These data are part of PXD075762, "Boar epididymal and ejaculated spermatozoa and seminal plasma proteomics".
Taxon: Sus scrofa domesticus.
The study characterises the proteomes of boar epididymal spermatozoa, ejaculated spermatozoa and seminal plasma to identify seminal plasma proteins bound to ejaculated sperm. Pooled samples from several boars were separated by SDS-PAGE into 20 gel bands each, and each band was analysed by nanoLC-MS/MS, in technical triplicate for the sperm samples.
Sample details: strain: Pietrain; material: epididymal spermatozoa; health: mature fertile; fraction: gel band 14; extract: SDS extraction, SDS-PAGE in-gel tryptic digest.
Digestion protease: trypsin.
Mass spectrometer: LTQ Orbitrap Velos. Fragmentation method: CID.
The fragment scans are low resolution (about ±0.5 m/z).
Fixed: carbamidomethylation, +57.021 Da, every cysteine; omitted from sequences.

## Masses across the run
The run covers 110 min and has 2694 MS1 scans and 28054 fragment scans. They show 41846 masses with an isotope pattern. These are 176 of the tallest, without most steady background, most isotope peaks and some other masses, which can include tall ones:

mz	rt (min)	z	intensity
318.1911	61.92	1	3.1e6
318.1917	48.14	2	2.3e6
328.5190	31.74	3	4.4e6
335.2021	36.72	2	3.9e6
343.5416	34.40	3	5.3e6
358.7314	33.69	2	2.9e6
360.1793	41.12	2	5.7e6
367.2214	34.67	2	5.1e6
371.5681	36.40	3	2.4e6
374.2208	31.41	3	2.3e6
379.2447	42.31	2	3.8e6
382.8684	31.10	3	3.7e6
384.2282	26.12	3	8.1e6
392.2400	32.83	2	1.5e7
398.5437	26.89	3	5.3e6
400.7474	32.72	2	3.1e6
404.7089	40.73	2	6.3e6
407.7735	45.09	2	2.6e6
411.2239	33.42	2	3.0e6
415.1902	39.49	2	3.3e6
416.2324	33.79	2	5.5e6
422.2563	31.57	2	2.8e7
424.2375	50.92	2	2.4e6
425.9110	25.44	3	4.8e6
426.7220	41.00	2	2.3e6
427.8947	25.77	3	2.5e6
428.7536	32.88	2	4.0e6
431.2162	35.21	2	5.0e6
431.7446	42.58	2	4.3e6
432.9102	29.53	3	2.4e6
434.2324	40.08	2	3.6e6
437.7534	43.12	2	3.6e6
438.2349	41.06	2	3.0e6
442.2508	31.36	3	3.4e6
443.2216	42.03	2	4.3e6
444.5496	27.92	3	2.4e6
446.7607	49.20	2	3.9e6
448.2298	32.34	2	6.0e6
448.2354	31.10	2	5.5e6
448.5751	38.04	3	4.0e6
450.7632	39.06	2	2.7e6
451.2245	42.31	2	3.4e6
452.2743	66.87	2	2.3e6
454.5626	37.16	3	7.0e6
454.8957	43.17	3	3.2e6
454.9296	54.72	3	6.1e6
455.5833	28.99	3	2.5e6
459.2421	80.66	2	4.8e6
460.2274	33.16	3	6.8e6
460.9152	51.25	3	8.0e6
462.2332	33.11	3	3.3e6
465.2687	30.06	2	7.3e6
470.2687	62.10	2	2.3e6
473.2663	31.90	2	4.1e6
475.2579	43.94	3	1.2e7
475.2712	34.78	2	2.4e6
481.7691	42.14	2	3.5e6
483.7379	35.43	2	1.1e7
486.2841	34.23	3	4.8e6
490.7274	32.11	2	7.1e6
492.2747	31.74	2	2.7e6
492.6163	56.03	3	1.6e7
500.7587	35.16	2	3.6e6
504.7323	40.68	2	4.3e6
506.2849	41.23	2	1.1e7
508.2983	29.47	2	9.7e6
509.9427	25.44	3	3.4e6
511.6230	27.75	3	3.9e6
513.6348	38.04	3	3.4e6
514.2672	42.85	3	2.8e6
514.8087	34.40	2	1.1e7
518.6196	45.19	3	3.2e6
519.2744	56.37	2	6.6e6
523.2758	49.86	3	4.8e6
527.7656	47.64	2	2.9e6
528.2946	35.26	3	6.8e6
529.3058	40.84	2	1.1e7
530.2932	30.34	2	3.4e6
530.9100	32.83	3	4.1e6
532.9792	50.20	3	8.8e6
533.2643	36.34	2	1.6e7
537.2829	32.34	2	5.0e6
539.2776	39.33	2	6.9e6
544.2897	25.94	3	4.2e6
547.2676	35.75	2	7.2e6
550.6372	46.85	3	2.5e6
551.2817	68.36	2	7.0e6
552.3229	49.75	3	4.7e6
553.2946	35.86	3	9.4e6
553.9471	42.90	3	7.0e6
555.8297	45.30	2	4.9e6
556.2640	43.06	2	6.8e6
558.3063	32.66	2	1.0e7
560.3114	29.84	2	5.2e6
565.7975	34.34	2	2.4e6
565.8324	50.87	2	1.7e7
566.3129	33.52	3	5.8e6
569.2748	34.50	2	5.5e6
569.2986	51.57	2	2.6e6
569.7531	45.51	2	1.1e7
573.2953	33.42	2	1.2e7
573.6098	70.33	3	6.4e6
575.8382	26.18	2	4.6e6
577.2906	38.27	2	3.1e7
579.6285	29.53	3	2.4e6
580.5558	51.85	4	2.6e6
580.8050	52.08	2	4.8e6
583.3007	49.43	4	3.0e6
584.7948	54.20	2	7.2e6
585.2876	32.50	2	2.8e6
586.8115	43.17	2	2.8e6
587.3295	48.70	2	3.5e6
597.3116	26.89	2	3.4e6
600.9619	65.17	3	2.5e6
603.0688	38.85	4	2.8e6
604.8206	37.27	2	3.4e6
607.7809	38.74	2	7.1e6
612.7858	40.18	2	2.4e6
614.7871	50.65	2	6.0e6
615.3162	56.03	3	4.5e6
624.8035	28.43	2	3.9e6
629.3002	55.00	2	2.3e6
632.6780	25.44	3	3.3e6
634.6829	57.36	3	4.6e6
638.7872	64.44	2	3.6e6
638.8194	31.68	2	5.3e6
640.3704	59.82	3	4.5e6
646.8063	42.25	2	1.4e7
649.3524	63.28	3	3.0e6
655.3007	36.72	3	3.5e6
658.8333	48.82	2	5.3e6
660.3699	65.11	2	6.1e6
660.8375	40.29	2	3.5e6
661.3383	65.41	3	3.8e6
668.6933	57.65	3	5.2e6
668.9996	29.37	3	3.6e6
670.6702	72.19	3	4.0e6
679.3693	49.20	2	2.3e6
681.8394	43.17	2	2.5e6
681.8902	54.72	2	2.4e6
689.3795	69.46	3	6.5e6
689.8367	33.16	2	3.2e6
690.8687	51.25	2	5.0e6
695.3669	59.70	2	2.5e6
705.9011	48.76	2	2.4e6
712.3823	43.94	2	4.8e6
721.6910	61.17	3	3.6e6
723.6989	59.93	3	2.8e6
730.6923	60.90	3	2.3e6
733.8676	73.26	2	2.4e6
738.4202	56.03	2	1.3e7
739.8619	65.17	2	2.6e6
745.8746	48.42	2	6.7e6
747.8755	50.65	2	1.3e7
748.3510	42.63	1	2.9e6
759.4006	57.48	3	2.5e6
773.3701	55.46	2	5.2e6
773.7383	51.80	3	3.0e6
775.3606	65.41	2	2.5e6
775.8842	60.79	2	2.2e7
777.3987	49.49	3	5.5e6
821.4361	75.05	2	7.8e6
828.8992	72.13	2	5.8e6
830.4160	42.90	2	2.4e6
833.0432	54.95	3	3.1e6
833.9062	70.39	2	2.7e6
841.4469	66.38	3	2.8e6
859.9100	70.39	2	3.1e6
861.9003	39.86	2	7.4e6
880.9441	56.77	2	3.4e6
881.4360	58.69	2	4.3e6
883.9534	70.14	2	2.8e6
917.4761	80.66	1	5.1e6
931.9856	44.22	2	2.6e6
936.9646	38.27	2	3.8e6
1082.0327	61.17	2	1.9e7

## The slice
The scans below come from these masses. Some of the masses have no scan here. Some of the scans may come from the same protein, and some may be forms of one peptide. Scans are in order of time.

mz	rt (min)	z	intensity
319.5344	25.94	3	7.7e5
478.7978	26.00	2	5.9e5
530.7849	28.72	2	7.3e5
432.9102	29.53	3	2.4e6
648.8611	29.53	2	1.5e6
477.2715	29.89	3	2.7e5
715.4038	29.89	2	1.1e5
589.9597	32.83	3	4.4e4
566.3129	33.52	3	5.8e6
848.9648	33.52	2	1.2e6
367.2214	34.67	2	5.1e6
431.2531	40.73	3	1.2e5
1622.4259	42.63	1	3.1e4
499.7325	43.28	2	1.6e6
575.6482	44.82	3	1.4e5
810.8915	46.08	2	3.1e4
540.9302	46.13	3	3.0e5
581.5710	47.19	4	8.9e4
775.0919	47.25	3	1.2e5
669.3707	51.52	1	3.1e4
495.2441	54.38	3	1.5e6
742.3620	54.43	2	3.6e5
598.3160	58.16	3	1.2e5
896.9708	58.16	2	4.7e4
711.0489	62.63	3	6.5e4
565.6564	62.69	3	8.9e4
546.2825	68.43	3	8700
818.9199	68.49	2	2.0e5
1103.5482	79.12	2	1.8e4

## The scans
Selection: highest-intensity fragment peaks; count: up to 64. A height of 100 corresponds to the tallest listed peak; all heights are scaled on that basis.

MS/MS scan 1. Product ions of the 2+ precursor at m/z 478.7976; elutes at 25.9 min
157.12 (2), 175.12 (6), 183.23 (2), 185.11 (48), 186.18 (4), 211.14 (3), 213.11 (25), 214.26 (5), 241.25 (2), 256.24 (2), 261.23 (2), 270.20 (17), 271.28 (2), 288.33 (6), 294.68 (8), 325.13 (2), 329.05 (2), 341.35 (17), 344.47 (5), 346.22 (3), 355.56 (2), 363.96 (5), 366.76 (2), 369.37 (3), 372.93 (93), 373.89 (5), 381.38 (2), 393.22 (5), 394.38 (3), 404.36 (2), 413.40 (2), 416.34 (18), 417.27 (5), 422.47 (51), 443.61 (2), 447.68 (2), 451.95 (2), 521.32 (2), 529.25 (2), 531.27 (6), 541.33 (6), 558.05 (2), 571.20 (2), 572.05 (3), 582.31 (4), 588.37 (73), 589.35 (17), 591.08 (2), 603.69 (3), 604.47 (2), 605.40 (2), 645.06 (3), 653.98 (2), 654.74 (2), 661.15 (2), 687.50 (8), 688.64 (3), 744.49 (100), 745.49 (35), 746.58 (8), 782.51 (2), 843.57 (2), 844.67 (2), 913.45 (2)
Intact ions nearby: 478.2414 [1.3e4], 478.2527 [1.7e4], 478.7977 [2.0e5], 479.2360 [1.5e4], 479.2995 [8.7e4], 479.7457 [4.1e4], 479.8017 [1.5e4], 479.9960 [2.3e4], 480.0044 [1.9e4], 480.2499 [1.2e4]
Marked peaks:
  175.12 y1 +R
  288.33 y2 +I
  416.34 y3 +K
  531.27 y4 +D
  588.37 y5 +G
  294.68 y5 2+
  687.50 y6 +V
  744.49 y7 +G
  372.93 y7 2+
  843.57 y8 +V
  422.47 y8 2+
  213.11 b2 +IV
  270.20 b3 +G
  369.37 b4 +V
  541.33 b6 +GD
  782.51 b8 +KI
  157.12 y1-H2O
  185.11 a2
  341.35 a4
  417.27 y3 isotope
  589.35 y5 isotope
  688.64 y6 isotope
  745.49 y7 isotope
Sequence: IVGVGDKIR (prob. 0.99)

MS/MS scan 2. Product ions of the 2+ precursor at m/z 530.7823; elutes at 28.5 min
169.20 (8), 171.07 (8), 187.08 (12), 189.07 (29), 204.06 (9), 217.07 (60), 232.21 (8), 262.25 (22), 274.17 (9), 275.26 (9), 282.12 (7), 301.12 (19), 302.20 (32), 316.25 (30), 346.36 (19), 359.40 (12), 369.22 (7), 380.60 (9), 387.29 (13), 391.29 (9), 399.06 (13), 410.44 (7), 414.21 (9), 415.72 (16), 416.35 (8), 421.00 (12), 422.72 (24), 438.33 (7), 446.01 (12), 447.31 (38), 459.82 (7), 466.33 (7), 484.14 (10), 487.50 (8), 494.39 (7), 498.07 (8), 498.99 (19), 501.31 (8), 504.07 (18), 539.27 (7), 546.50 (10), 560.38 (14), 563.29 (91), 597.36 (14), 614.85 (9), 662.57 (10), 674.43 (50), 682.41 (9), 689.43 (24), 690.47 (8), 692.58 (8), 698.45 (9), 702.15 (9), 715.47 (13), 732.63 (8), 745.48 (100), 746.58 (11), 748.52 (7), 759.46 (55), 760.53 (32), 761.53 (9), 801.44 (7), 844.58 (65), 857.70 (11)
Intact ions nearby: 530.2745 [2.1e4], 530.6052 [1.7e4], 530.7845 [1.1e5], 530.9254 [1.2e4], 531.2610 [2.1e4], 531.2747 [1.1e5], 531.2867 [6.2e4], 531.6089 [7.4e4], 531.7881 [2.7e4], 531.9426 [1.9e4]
Marked peaks:
  204.06 y2 +GK
  275.26 y3 +A
  346.36 y4 +A
  447.31 y5 +T
  560.38 y6 +L
  674.43 y7 +N
  745.48 y8 +A
  844.58 y9 +V
  487.50 y10 2+ +E
  217.07 b2 +SE
  316.25 b3 +V
  387.29 b4 +A
  501.31 b5 +N
  715.47 b7 +LT
  369.22 b4-H2O
  597.36 b6-NH3
  698.45 b7-NH3
  189.07 a2
  746.58 y8 isotope
Sequence: SEVANLTAAGK (prob. 0.90)

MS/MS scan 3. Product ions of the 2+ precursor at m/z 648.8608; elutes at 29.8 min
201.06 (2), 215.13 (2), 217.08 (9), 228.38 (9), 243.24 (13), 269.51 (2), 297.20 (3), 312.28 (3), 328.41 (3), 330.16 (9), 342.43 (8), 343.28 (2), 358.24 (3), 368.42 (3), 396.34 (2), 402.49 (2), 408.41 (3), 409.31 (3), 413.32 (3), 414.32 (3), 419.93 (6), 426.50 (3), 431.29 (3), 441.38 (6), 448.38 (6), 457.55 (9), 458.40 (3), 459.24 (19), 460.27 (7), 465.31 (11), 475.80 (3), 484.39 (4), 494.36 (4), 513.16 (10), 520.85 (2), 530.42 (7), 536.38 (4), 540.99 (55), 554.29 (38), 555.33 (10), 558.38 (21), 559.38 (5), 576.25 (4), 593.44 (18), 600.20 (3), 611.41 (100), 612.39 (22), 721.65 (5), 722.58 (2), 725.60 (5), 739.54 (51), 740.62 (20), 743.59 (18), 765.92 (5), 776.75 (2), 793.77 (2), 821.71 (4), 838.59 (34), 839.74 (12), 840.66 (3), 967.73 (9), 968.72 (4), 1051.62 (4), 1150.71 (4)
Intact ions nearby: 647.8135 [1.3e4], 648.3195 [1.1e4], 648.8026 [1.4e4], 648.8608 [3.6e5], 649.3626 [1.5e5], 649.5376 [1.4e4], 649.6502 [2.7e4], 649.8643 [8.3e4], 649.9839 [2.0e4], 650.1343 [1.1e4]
Marked peaks:
  457.55 y4
  554.29 y5 +P
  611.41 y6 +G
  739.54 y7 +K
  838.59 y8 +V
  419.93 y8 2+
  967.73 y9 +E
  484.39 y9 2+
  540.99 y10 2+ +L
  217.08 b2 +TD
  330.16 b3 +L
  459.24 b4 +E
  558.38 b5 +V
  743.59 b7 +KG
  1051.62 b10 +PPN
  1150.71 b11 +V
  228.38 y2-H2O
  536.38 y5-H2O
  593.44 y6-H2O
  312.28 b3-H2O
  441.38 b4-H2O
  431.29 a4
  530.42 a5
  458.40 y4 isotope
  460.27 b4 isotope
  555.33 y5 isotope
  559.38 b5 isotope
  612.39 y6 isotope
  740.62 y7 isotope
  839.74 y8 isotope
  968.72 y9 isotope
Sequence: TDLEVKGPPNVK (prob. 0.99)

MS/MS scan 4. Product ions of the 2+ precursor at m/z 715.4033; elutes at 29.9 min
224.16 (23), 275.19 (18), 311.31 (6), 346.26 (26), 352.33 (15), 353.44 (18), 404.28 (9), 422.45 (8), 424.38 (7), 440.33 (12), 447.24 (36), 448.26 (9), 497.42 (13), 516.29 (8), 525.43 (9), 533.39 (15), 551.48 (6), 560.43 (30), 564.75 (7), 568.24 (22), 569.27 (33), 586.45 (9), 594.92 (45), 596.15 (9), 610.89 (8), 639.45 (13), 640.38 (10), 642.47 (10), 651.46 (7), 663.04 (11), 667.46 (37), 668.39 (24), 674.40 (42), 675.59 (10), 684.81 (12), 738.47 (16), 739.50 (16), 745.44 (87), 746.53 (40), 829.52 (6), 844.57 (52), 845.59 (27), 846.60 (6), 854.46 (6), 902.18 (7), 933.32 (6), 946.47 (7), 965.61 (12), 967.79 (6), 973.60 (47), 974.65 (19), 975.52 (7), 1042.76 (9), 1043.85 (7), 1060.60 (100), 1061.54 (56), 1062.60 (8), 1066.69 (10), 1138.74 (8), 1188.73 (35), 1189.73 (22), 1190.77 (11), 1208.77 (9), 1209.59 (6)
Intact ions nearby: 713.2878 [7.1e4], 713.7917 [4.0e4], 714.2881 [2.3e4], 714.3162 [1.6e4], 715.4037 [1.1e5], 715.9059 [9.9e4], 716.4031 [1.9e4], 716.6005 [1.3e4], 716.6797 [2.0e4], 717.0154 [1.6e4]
Against scan 2, this peptide measures about 369.24 Da heavier. The peaks in common include scan 2's y3, y4, y5, y6, y7, y8 and y9. Shifted by that mass: that scan's b2 to 586.45 (b5 here).
Marked peaks:
  275.19 y3 +AGK
  346.26 y4 +A
  447.24 y5 +T
  560.43 y6 +L
  674.40 y7 +N
  745.44 y8 +A
  844.57 y9 +V
  973.60 y10 +E
  1060.60 y11 +S
  1188.73 y12 +K
  594.92 y12 2+
  651.46 y13 2+ +I
  586.45 b5
  224.16 b2-H2O
  352.33 b3-H2O
  440.33 b4-NH3
  569.27 b5-NH3
  667.46 b6-H2O
  738.47 b7-H2O
  739.50 b7-NH3
  965.61 b9-H2O
  1066.69 b10-H2O
  1138.74 b11-NH3
  1208.77 b12-H2O
  642.47 b13 2+ or y13-H2O 2+
  448.26 y5 isotope
  675.59 y7 isotope
  746.53 y8 isotope
  845.59 y9 isotope
  974.65 y10 isotope
  1061.54 y11 isotope
  1189.73 y12 isotope
Sequence: QIKSEVANLTAAGK (prob. 0.99)

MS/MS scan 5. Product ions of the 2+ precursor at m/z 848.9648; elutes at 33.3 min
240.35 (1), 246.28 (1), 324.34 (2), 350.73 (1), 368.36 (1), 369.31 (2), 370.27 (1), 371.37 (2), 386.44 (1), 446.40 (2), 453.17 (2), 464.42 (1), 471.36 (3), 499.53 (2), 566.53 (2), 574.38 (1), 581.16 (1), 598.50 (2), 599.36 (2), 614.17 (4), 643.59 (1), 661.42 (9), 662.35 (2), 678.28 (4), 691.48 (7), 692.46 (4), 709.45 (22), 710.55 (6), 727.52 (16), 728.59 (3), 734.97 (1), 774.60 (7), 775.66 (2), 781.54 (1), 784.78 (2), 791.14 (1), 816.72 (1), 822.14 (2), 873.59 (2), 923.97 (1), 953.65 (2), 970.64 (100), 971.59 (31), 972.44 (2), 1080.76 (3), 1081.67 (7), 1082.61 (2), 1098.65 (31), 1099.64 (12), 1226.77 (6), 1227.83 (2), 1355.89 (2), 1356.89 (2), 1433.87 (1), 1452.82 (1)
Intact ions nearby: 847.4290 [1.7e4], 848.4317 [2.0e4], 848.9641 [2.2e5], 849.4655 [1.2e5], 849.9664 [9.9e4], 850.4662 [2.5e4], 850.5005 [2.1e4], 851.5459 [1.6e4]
Marked peaks:
  246.28 y2 +AR
  574.38 y5 +QAE
  661.42 y6 +S
  774.60 y7 +L
  970.64 y9 +PV
  1098.65 y10 +Q
  1226.77 y11 +K
  614.17 y11 2+
  1355.89 y12 +E
  471.36 b4
  599.36 b5 +K
  727.52 b6 +Q
  953.65 y9-NH3
  1080.76 y10-H2O
  1081.67 y10-NH3
  709.45 b6-H2O
  1433.87 b13-H2O
  662.35 y6 isotope
  728.59 b6 isotope
  775.66 y7 isotope
  971.59 y9 isotope
  1082.61 y10-NH3 isotope
  1099.64 y10 isotope
  1227.83 y11 isotope
  1356.89 y12 isotope
Sequence: EVLEKQPVLSQAEAR (prob. 0.99)

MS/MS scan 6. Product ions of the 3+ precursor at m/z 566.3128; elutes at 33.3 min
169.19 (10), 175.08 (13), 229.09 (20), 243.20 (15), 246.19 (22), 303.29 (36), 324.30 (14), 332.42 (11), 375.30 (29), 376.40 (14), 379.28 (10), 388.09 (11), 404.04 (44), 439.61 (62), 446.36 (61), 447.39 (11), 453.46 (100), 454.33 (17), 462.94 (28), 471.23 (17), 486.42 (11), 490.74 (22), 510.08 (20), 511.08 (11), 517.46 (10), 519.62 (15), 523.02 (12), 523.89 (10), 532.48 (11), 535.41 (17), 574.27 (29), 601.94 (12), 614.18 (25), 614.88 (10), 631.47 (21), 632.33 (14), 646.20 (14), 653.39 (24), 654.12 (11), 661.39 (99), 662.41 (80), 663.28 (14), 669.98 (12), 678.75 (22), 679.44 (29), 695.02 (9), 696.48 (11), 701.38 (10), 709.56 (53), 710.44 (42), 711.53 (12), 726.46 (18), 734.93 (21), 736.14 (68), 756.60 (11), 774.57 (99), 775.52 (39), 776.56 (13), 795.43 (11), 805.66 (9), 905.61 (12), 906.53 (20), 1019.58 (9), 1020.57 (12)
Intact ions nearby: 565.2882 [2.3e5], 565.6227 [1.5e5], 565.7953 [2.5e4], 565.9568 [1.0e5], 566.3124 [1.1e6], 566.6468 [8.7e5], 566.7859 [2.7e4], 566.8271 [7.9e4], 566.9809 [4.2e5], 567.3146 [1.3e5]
The same neutral mass as scan 5, in a different charge state and at about the same time. The peaks in common include scan 5's b4, y2, y5, y6, y7 and y11 2+.
Marked peaks:
  175.08 y1 +R
  246.19 y2 +A
  375.30 y3 +E
  446.36 y4 +A
  574.27 y5 +Q
  661.39 y6 +S
  774.57 y7 +L
  388.09 y7 2+
  614.18 y11 2+
  678.75 y12 2+ +E
  734.93 y13 2+ +L
  229.09 b2 +EV
  471.23 b4 +LE
  324.30 b3-H2O
  453.46 b8-H2O 2+ or b4-H2O
  447.39 y4 isotope
  775.52 y7 isotope
Sequence: EVLEKQPVLSQAEAR (prob. 0.99)

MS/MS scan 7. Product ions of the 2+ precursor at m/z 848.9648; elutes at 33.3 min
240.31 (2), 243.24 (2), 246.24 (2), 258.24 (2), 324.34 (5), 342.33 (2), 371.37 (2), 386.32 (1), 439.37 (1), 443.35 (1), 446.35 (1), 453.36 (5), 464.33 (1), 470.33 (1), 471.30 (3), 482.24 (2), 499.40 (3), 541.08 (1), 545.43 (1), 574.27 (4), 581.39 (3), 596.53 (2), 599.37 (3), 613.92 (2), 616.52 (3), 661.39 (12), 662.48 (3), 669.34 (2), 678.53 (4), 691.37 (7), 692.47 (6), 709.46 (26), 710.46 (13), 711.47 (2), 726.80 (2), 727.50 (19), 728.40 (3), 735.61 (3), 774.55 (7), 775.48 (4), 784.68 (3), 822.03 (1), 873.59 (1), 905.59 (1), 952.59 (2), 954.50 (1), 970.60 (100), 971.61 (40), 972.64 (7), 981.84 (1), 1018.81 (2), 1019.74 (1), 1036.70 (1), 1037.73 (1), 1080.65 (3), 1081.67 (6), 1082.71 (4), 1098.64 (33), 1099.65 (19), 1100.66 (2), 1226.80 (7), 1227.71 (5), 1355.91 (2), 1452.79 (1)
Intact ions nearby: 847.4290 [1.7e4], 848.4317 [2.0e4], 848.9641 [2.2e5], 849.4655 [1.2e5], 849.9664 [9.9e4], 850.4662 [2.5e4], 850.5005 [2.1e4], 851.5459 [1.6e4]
The same precursor as scan 5 and at about the same time. The peaks in common include scan 5's b6, y2, y5, y6, y7, y9, y10 and y11.
Marked peaks:
  246.24 y2 +AR
  574.27 y5 +QAE
  661.39 y6 +S
  774.55 y7 +L
  970.60 y9 +PV
  1098.64 y10 +Q
  1226.80 y11 +K
  678.53 y12 2+ +E
  784.68 y14 2+ +VL
  471.30 b4
  599.37 b5 +K
  727.50 b6 +Q
  1036.70 b9 +PVL
  952.59 y9-H2O
  1080.65 y10-H2O
  1081.67 y10-NH3
  324.34 b3-H2O
  453.36 b4-H2O
  581.39 b5-H2O
  709.46 b6-H2O
  905.59 b8-H2O
  662.48 y6 isotope
  728.40 b6 isotope
  775.48 y7 isotope
  971.61 y9 isotope
  1082.71 y10-NH3 isotope
  1099.65 y10 isotope
  1227.71 y11 isotope
Sequence: EVLEKQPVLSQAEAR (prob. 0.99)

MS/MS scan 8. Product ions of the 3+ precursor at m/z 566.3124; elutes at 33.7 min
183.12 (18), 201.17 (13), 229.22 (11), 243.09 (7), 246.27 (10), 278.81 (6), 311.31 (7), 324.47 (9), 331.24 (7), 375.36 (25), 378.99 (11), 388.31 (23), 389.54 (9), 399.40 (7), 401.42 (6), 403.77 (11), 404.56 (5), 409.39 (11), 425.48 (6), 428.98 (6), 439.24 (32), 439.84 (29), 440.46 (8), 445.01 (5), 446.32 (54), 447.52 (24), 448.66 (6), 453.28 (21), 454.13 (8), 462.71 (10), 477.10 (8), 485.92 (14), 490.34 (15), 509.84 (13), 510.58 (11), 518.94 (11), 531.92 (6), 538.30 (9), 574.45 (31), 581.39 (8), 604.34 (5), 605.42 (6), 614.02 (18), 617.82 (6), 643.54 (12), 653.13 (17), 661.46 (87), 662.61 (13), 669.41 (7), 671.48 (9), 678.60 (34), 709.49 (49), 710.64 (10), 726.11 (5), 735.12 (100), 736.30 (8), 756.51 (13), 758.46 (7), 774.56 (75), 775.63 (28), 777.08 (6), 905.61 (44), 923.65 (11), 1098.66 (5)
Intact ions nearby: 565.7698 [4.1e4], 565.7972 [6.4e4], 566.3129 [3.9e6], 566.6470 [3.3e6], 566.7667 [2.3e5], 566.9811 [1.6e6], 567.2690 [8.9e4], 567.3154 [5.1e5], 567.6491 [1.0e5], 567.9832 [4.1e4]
The same neutral mass as scan 5, at another charge and at about the same time. The peaks in common include scan 5's y2, y5, y6, y7, y10 and y11 2+.
Marked peaks:
  246.27 y2 +AR
  375.36 y3 +E
  446.32 y4 +A
  574.45 y5 +Q
  661.46 y6 +S
  331.24 y6 2+
  774.56 y7 +L
  485.92 y9 2+ +PV
  1098.66 y10 +Q
  614.02 y11 2+ +K
  678.60 y12 2+ +E
  735.12 y13 2+ +L
  229.22 b2 +EV
  923.65 b8
  462.71 b8 2+
  518.94 b9 2+ +L
  756.51 y7-H2O
  378.99 y7-H2O 2+
  477.10 y9-H2O 2+
  726.11 y13-H2O 2+
  581.39 b5-H2O
  709.49 b6-H2O
  905.61 b8-H2O
  653.13 b12-H2O 2+
  201.17 a2
  662.61 y6 isotope
  710.64 b6-H2O isotope
  775.63 y7 isotope
Sequence: EVLEKQPVLSQAEAR (prob. 0.99)

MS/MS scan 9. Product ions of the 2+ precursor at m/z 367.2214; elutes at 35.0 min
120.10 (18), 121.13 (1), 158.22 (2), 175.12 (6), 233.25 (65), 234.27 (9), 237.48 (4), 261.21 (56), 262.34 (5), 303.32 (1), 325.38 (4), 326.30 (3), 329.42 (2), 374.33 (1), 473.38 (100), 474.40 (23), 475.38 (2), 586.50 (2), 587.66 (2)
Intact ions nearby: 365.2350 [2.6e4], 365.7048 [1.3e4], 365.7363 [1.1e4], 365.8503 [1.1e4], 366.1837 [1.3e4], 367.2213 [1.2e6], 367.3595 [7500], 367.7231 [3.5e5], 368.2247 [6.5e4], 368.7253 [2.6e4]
Marked peaks:
  175.12 y1 +R
  303.32 y3 +AG
  374.33 y4 +A
  473.38 y5 +V
  237.48 y5 2+
  586.50 y6 +I
  261.21 b2 +FI
  158.22 y1-NH3
  233.25 a2
  474.40 y5 isotope
Sequence: FIVAAGR (prob. 0.50); else FLVAAGR (prob. 0.50)

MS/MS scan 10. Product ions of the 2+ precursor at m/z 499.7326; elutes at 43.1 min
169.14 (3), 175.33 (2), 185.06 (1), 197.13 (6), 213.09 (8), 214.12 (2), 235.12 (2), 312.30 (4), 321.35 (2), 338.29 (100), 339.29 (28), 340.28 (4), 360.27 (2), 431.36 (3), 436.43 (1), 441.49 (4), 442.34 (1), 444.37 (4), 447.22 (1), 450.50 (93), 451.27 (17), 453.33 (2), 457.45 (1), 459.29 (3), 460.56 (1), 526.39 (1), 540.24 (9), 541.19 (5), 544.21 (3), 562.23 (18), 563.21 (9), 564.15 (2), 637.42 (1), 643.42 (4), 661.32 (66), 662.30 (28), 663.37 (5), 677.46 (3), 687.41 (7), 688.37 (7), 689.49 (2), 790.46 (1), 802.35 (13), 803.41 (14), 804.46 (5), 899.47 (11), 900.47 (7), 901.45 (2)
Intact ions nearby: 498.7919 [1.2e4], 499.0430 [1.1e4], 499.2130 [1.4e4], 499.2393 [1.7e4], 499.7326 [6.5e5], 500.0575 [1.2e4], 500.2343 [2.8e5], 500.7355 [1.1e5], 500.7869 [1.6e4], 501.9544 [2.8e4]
Marked peaks:
  338.29 y2 +YR
  453.33 y3 +D
  540.24 y4 +S
  687.41 y5 +F
  802.35 y6 +D
  899.47 y7 +P
  450.50 y7 2+
  197.13 b2 +VP
  312.30 b3 +D
  459.29 b4 +F
  661.32 b6 +SD
  643.42 b6-H2O
  169.14 a2
  431.36 a4
  662.30 b6 isotope
  900.47 y7 isotope
Sequence: VPDFSDYR (prob. 0.99)

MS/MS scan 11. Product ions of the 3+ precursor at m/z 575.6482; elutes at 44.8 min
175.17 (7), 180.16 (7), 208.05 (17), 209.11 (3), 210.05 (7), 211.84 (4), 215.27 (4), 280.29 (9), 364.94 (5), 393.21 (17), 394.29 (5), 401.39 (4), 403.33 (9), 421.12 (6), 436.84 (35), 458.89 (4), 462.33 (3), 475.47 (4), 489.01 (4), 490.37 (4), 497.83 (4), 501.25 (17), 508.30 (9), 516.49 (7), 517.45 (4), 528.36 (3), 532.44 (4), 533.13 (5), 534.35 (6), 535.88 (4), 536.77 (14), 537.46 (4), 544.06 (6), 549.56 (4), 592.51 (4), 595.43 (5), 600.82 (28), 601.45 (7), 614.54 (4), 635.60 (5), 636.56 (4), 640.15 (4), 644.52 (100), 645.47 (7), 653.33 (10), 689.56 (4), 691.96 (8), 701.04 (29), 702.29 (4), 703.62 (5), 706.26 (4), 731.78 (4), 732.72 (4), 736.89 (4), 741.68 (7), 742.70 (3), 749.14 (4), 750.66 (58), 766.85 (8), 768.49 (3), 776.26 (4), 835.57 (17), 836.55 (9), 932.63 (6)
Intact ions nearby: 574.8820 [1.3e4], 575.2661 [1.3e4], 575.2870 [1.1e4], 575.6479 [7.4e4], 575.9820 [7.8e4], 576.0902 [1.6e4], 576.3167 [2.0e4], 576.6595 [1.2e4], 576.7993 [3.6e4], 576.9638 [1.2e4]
Marked peaks:
  175.17 y1 +R
  403.33 y3 +VE
  516.49 y4 +L
  436.84 y7 2+ +ARE
  501.25 y8 2+ +E
  536.77 y9 2+ +A
  600.82 y10 2+ +Q
  644.52 y11 2+ +S
  701.04 y12 2+ +L
  750.66 y13 2+ +V
  691.96 y12-H2O 2+
  508.30 b5-NH3
  835.57 b8-H2O
  836.55 b8-H2O isotope
Sequence: QPVLSQAEARELVER (prob. 0.99)

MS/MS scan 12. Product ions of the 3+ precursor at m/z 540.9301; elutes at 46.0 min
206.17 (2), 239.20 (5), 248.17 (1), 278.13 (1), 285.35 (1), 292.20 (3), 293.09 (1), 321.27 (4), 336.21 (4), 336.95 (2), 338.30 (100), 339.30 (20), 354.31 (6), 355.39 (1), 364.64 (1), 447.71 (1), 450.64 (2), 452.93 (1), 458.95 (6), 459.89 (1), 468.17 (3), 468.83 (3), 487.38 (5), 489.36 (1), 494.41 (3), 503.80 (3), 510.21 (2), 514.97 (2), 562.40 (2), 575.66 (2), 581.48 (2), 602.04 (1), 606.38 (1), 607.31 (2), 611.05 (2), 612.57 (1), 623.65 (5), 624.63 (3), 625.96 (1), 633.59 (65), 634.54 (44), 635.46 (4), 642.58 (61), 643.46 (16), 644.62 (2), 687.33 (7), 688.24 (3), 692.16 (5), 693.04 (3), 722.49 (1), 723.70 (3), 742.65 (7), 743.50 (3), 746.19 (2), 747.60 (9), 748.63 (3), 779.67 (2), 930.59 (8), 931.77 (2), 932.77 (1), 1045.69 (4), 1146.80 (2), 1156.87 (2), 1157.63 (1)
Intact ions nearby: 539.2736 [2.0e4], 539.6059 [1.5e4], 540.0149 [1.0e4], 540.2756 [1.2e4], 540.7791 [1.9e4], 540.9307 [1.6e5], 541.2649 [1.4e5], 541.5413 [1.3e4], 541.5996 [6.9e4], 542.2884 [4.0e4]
Relative to scan 10, this peptide measures about 622.32 Da heavier. The peaks in common include scan 10's y2, y5 and y7 2+.
Marked peaks:
  338.30 y2 +YR
  687.33 y5 +FSD
  450.64 y7 2+ +PD
  692.16 y11 2+
  742.65 y12 2+ +T
  239.20 b2 +HT
  354.31 b3 +D
  468.17 b8 2+
  642.58 b11 2+ +FSD
  321.27 y2-NH3
  336.21 b3-H2O
  458.95 b8-H2O 2+
  633.59 b11-H2O 2+
  355.39 b3 isotope
  688.24 y5 isotope
Sequence: HTDIRVPDFSDYR (prob. 0.99)

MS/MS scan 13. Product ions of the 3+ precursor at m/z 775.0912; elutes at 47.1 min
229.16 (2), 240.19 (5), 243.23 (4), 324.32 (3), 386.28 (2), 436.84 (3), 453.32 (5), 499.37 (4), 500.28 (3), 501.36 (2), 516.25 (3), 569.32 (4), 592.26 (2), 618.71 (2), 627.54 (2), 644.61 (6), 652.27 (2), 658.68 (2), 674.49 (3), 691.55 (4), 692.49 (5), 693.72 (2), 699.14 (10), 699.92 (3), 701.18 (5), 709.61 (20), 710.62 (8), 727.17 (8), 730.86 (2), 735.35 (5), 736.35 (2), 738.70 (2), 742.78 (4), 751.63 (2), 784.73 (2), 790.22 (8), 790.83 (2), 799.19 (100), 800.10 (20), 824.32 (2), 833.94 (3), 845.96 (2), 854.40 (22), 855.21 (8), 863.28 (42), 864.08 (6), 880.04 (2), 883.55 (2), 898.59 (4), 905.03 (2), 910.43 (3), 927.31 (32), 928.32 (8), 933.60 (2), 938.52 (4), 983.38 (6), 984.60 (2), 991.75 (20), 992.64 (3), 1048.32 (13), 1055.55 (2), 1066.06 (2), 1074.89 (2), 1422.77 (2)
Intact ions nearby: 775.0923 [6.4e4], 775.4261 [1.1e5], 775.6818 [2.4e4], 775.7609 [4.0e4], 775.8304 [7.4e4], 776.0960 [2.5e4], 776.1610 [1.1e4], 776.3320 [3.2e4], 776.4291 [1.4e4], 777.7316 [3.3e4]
Compared with scan 11, the neutral mass is about 598.33 Da heavier. Shared peaks include scan 11's y4, y7 2+, y11 2+ and y12 2+.
Marked peaks:
  516.25 y4
  436.84 y7 2+ +ARE
  644.61 y11 2+
  701.18 y12 2+ +L
  799.19 y14 2+ +PV
  863.28 y15 2+ +Q
  927.31 y16 2+ +K
  991.75 y17 2+ +E
  1048.32 y18 2+ +L
  699.14 y18 3+
  229.16 b2 +EV
  499.37 y4-NH3
  1055.55 y9-NH3
  709.61 b6-H2O
  710.62 b6-H2O isotope
Sequence: EVLEKQPVLSQAEARELVER (prob. 0.99)

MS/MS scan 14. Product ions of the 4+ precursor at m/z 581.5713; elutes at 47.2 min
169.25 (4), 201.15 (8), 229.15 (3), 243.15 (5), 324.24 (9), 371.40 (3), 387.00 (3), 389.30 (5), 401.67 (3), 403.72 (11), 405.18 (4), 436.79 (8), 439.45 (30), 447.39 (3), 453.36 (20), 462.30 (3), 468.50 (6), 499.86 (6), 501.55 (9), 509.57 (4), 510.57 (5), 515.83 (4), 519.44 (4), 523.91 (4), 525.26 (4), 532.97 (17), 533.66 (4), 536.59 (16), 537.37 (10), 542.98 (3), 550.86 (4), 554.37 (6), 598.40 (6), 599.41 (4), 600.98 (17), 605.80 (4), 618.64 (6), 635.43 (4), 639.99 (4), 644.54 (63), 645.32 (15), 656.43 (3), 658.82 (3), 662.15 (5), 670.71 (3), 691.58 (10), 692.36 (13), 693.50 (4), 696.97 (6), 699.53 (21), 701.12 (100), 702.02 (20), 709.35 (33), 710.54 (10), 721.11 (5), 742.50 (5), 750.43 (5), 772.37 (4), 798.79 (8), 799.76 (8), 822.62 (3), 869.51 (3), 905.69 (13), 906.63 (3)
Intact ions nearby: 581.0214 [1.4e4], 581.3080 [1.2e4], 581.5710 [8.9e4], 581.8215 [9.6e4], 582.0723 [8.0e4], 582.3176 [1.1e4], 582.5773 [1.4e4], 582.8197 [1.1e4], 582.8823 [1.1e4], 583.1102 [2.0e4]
Same neutral mass as scan 13, at another charge and at about the same time. Recurring here: scan 13's b2, y11 2+, y12 2+ and y14 2+.
Marked peaks:
  501.55 y8 2+
  600.98 y10 2+ +QA
  644.54 y11 2+ +S
  701.12 y12 2+ +L
  750.43 y13 2+ +V
  798.79 y14 2+ +P
  532.97 y14 3+
  229.15 b2 +EV
  324.24 b3-H2O
  709.35 b6-H2O
  201.15 a2
  453.36 b4-H2O or b8-H2O 2+
  692.36 y12-NH3 2+ or y12-H2O 2+
  699.53 a6 or y18 3+
  710.54 b6-H2O isotope
Sequence: EVLEKQPVLSQAEARELVER (prob. 0.99)

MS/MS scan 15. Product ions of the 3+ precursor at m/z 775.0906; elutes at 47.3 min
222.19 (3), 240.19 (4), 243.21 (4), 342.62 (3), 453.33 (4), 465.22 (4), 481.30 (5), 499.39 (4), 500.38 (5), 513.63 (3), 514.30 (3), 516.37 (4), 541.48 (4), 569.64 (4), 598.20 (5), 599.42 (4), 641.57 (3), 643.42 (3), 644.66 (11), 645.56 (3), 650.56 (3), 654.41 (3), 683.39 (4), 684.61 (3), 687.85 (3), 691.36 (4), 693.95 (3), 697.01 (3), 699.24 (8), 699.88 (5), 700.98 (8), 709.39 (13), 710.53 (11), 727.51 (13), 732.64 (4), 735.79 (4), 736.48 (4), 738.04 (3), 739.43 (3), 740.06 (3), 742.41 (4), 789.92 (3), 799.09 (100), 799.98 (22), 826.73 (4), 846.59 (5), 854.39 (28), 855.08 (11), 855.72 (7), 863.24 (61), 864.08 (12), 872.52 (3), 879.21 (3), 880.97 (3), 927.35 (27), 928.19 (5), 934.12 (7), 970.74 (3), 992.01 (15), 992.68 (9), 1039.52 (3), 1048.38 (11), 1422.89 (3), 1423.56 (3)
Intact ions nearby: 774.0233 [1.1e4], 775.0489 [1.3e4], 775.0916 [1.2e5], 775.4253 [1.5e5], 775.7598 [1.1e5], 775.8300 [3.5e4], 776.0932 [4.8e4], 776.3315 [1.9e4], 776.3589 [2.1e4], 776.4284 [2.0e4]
The same precursor as scan 13 and at about the same time. Shared peaks include that scan's y4, y11 2+, y12 2+, y14 2+, y15 2+, y16 2+, y17 2+ and y18 2+.
Marked peaks:
  516.37 y4
  872.52 y7 +ARE
  644.66 y11 2+
  700.98 y12 2+ +L
  799.09 y14 2+ +PV
  863.24 y15 2+ +Q
  927.35 y16 2+ +K
  992.01 y17 2+ +E
  1048.38 y18 2+ +L
  727.51 b6
  709.39 b6-H2O
Sequence: EVLEKQPVLSQAEARELVER (prob. 0.99)

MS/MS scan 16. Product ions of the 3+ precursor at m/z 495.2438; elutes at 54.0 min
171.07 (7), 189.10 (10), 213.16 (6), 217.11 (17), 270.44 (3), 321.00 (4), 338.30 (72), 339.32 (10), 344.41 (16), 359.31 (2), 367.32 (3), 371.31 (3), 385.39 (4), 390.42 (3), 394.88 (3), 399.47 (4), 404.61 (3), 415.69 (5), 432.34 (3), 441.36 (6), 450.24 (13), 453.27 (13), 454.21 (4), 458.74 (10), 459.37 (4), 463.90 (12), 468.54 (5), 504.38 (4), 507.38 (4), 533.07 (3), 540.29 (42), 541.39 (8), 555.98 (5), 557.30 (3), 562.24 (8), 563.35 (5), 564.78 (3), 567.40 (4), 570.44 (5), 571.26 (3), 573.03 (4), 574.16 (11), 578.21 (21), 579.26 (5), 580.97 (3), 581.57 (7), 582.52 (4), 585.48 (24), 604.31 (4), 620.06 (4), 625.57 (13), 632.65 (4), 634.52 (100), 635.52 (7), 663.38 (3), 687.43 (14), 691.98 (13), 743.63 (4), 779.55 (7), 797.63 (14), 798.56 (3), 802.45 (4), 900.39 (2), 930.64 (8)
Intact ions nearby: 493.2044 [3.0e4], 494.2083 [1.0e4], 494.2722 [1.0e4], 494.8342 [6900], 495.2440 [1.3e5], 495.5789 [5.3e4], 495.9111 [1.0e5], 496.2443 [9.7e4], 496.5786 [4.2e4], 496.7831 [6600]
Compared with scan 12, the neutral mass is about 137.06 Da lighter. The peaks in common include scan 12's y2, y5, y7 2+ and y11 2+. Moved by the same mass, divided by the ion's charge: scan 12's b3 to 217.11 (b2 here), b8 2+ to 399.47 (b7 2+ here), b11 2+ to 574.16 (b10 2+ here).
Marked peaks:
  338.30 y2 +YR
  453.27 y3 +D
  540.29 y4 +S
  687.43 y5 +F
  344.41 y5 2+
  802.45 y6 +D
  450.24 y7 2+ +P
  578.21 y9 2+ +RV
  634.52 y10 2+ +I
  691.98 y11 2+ +D
  217.11 b2 +TD
  585.48 b5 +IRV
  797.63 b7 +PD
  399.47 b7 2+
  574.16 b10 2+ +FSD
  625.57 y10-H2O 2+
  567.40 b5-H2O
  779.55 b7-H2O
  463.90 b8-H2O 2+
  189.10 a2
  454.21 y3 isotope
  541.39 y4 isotope
  798.56 b7 isotope
Sequence: TDIRVPDFSDYR (prob. 0.99)

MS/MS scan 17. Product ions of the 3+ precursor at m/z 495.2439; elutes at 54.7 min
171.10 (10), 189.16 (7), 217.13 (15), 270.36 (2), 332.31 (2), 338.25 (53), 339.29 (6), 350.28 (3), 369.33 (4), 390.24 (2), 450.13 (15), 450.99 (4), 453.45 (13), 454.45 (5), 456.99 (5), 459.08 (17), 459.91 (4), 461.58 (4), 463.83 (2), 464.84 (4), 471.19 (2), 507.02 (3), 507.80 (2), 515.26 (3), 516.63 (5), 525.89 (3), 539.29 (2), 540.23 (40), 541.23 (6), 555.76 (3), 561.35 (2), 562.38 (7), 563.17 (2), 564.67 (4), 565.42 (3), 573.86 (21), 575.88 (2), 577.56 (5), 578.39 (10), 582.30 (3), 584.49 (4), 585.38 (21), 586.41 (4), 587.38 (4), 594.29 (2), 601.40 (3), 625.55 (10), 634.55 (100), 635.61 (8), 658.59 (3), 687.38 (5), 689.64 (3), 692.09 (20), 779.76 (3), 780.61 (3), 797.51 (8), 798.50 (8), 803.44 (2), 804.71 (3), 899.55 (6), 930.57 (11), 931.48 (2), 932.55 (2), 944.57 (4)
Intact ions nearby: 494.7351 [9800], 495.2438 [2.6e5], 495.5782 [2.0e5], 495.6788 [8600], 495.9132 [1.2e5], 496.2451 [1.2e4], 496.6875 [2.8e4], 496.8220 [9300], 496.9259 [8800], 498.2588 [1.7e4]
Same precursor as scan 16. The peaks in common include scan 16's b10 2+, y2, y3, y4, y5, y7 2+, y10 2+ and y11 2+.
Marked peaks:
  338.25 y2 +YR
  453.45 y3 +D
  540.23 y4 +S
  687.38 y5 +F
  899.55 y7 +PD
  450.13 y7 2+
  634.55 y10 2+ +IRV
  692.09 y11 2+ +D
  217.13 b2 +TD
  585.38 b5 +IRV
  797.51 b7 +PD
  944.57 b8 +F
  573.86 b10 2+ +SD
  625.55 y10-H2O 2+
  189.16 a2
  454.45 y3 isotope
  541.23 y4 isotope
  586.41 b5 isotope
Sequence: TDIRVPDFSDYR (prob. 0.99)

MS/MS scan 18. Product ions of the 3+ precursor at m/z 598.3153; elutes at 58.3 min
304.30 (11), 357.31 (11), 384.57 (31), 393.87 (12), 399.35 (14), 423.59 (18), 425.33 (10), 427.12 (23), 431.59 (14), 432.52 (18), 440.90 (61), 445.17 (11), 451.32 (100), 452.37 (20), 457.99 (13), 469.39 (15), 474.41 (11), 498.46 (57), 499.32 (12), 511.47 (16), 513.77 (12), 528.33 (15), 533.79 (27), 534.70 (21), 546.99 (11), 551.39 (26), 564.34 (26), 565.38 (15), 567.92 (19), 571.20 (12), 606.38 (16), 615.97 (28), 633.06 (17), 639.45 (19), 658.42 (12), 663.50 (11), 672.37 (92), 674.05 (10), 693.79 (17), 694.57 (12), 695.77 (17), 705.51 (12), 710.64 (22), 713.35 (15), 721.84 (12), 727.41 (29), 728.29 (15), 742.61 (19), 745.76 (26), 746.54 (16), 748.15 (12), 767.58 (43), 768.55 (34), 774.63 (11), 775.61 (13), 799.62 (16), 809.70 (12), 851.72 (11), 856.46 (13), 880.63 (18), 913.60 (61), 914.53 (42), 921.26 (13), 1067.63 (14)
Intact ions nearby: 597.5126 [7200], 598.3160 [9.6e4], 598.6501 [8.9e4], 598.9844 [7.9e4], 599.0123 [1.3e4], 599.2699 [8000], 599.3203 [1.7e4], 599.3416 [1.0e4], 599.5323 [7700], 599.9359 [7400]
Marked peaks:
  304.30 y2 +ER
  451.32 y3 +F
  564.34 y4 +L
  727.41 y5 +Y
  856.46 y6 +E
  913.60 y7 +G
  357.31 b3 +RLS
  511.47 b5 +GP
  639.45 b6 +Q
  767.58 b8 +AG
  384.57 b8 2+
  880.63 b9 +L
  440.90 b9 2+
  469.39 b10 2+ +G
  745.76 b14 2+
  452.37 y3 isotope
  728.29 y5 isotope
  914.53 y7 isotope
Sequence: RLSGPQAGLGEYLFER (prob. 0.99)

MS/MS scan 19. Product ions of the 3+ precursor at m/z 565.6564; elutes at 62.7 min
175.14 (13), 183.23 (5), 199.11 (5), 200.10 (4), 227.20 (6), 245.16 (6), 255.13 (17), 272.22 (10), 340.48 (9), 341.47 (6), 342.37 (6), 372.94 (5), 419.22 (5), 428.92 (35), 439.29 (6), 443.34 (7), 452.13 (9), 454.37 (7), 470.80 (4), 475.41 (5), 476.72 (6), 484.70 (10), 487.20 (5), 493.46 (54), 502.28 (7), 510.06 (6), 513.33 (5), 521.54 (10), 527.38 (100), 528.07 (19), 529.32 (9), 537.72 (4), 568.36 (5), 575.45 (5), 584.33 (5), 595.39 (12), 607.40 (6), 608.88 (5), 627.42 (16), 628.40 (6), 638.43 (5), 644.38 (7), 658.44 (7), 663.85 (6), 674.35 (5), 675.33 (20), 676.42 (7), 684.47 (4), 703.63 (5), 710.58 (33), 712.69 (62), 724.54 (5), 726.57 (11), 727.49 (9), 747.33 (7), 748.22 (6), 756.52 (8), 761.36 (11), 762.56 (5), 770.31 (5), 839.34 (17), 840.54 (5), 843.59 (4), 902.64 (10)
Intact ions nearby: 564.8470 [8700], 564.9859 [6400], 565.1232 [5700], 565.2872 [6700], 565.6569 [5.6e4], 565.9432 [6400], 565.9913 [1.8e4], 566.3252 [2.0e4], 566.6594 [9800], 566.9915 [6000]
Marked peaks:
  175.14 y1 +R
  644.38 y5
  428.92 y7 2+ +LV
  493.46 y8 2+ +E
  607.40 y10 2+ +LD
  712.69 y12 2+ +PL
  527.38 y13 3+ +R
  272.22 b2 +DR
  595.39 b5 +PLL
  710.58 b6 +D
  839.34 b7 +E
  761.36 b13 2+
  627.42 y5-NH3
  726.57 y6-NH3
  255.13 b2-NH3
  628.40 y5-NH3 isotope
Sequence: DRPLLDELVALRER (prob. 0.99)

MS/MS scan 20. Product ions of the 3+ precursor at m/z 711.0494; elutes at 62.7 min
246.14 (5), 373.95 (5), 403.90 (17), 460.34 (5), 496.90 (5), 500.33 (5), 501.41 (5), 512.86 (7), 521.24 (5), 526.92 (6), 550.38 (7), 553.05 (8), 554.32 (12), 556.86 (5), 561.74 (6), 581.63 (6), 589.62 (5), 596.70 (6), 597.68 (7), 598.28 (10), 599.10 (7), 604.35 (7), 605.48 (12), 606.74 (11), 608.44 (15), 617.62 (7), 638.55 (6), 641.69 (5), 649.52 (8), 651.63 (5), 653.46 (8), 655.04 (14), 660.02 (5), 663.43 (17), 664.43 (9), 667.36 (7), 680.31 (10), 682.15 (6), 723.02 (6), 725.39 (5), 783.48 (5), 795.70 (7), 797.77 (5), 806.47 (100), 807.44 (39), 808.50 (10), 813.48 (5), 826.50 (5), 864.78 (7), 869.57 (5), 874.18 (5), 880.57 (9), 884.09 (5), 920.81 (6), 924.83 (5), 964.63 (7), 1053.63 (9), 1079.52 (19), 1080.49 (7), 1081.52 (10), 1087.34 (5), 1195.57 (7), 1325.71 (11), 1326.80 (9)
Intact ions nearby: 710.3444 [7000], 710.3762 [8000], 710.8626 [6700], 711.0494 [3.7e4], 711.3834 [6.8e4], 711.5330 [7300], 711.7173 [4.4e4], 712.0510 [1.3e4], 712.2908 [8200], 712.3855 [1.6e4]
Marked peaks:
  246.14 y2 +AR
  521.24 y4 +FQ
  608.44 y5 +S
  806.47 y7 +PT
  403.90 y7 2+
  460.34 y8 2+ +I
  1079.52 y9 +C
  653.46 y11 2+ +LI
  826.50 b7
  526.92 b9 2+ +LI
  606.74 b10 2+ +C
  1325.71 b11 +I
  663.43 b11 2+
  598.28 b10-NH3 2+ or b10-H2O 2+
  807.44 y7 isotope
  1080.49 y9 isotope
  1326.80 b11 isotope
Sequence: VKQENLNLICIPTSFQAR (prob. 0.99)

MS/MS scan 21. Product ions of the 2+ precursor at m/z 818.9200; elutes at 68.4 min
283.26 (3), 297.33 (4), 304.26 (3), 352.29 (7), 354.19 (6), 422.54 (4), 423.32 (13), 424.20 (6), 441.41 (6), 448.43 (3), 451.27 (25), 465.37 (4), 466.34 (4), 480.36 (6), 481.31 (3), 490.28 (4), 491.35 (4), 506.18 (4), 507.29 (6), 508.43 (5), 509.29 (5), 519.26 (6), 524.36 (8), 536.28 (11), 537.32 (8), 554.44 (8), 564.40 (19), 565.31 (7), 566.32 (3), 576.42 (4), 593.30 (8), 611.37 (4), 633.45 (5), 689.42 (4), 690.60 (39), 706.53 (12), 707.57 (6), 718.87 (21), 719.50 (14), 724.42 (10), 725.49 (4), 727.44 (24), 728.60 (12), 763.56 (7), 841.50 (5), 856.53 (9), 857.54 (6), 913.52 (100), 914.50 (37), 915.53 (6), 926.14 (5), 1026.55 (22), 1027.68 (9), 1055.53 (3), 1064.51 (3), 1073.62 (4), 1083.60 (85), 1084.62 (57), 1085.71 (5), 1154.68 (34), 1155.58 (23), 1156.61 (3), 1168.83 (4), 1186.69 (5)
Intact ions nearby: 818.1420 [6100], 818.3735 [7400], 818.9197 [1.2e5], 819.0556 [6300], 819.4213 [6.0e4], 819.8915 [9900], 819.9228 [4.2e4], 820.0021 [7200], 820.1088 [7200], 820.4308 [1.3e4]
Relative to scan 18, this peptide measures about 156.10 Da lighter. Recurring here: scan 18's y2, y3, y4, y5, y6 and y7. Moved by the same mass: scan 18's b8 to 611.37 (b7 here), b9 to 724.42 (b8 here).
Marked peaks:
  304.26 y2 +ER
  451.27 y3 +F
  564.40 y4 +L
  727.44 y5 +Y
  856.53 y6 +E
  913.52 y7 +G
  1026.55 y8 +L
  1083.60 y9 +G
  1154.68 y10 +A
  690.60 y12 2+ +PQ
  718.87 y13 2+ +G
  554.44 b6
  611.37 b7 +G
  724.42 b8 +L
  1073.62 b11 +GEY
  1186.69 b12 +L
  465.37 b5-H2O
  536.28 b6-H2O
  593.30 b7-H2O
  706.53 b8-H2O
  763.56 b9-H2O
  1055.53 b11-H2O
  565.31 y4 isotope
  725.49 b8 isotope
  728.60 y5 isotope
  857.54 y6 isotope
  914.50 y7 isotope
  1027.68 y8 isotope
  1084.62 y9 isotope
  1155.58 y10 isotope
Sequence: LSGPQAGLGEYLFER (prob. 0.99)

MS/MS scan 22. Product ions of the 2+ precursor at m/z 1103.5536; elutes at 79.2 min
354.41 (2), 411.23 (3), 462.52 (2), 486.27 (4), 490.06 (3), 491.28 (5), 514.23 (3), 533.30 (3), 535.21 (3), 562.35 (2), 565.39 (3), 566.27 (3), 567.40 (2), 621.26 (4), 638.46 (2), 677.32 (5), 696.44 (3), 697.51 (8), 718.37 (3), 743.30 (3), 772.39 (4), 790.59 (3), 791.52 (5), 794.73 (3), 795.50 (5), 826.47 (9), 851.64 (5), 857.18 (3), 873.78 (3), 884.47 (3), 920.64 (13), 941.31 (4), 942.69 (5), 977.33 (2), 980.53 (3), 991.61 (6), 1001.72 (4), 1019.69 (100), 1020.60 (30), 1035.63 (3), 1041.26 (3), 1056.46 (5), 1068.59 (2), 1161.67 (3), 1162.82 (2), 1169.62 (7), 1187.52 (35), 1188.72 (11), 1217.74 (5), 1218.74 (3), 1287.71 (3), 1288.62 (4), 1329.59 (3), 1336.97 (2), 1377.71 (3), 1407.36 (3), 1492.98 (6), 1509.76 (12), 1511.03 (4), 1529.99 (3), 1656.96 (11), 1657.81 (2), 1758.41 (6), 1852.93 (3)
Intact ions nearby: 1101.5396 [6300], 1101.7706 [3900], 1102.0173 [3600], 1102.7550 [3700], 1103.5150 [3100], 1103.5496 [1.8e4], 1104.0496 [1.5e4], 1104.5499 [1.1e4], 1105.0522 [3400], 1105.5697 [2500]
Marked peaks:
  697.51 y6
  826.47 y7 +E
  1187.52 y10 +PTY
  1852.93 y16
  354.41 b4
  791.52 b8
  920.64 b9 +E
  1019.69 b10 +V
  1217.74 b12 +PT
  1509.76 b14 +YE
  1656.96 b15 +F
  533.30 y5-NH3
  1169.62 y10-H2O
  1001.72 b10-H2O
  1492.98 b14-NH3
  1020.60 b10 isotope
  1218.74 b12 isotope
  1657.81 b15 isotope
Sequence: KGPAPLNLEVPTYEFTSDDL (prob. 0.99)

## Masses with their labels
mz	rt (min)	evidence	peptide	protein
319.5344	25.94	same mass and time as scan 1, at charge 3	IVGVGDKIR	ATP5C1
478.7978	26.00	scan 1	IVGVGDKIR	ATP5C1
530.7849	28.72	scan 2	SEVANLTAAGK	ATP5C1
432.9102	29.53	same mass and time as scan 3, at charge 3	TDLEVKGPPNVK	BSG
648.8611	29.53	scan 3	TDLEVKGPPNVK	BSG
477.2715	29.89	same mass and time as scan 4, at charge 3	QIKSEVANLTAAGK	ATP5C1
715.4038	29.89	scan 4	QIKSEVANLTAAGK	ATP5C1
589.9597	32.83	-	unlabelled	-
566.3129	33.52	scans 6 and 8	EVLEKQPVLSQAEAR	Proteasome subunit beta (A0A480NC04)
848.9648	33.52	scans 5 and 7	EVLEKQPVLSQAEAR	Proteasome subunit beta (A0A480NC04)
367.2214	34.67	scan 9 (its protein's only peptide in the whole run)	FIVAAGR (I or L uncertain)	Rap-GAP domain-containing protein (A0A8D0NPQ0) (rests on one peptide)
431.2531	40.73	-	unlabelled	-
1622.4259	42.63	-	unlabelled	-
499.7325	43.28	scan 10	VPDFSDYR	UQCRFS1
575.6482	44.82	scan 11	QPVLSQAEARELVER	Proteasome subunit beta (A0A480NC04)
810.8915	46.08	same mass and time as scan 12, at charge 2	HTDIRVPDFSDYR	UQCRFS1
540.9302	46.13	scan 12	HTDIRVPDFSDYR	UQCRFS1
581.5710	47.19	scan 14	EVLEKQPVLSQAEARELVER	Proteasome subunit beta (A0A480NC04)
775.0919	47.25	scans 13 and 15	EVLEKQPVLSQAEARELVER	Proteasome subunit beta (A0A480NC04)
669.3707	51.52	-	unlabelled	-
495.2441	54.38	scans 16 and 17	TDIRVPDFSDYR	UQCRFS1
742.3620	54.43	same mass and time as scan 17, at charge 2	TDIRVPDFSDYR	UQCRFS1
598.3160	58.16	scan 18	RLSGPQAGLGEYLFER	Ferritin (A0A4X1VYT5)
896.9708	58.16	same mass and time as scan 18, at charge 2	RLSGPQAGLGEYLFER	Ferritin (A0A4X1VYT5)
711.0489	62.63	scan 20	VKQENLNLICIPTSFQAR	RPIA
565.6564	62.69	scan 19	DRPLLDELVALRER	IZUMO family member 2 (A0A4X1VXH7)
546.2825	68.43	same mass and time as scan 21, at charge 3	LSGPQAGLGEYLFER	Ferritin (A0A4X1VYT5)
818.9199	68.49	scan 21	LSGPQAGLGEYLFER	Ferritin (A0A4X1VYT5)
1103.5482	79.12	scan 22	KGPAPLNLEVPTYEFTSDDL	UQCRFS1

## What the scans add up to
- Scans 1, 2 and 4: 3 peptides of ATP synthase subunit gamma (ATP5C1, A0A0B8RW24). These scans cover residues 113-126 and 130-138 of its 298 residues.
- Scans 5, 6, 7, 8, 11, 13, 14 and 15: 3 peptides of Proteasome subunit beta (A0A480NC04). These scans cover residues 197-216 of its 264 residues.
- Scans 10, 12, 16, 17 and 22: 4 peptides of Ubiquinol-cytochrome c reductase, Rieske iron-sulfur polypeptide 1 (UQCRFS1, F1RNZ1). These scans cover residues 105-117 and 276-295 of its 299 residues.
- Scans 18 and 21: 2 peptides of Ferritin (A0A4X1VYT5). These scans cover residues 264-279 of its 285 residues.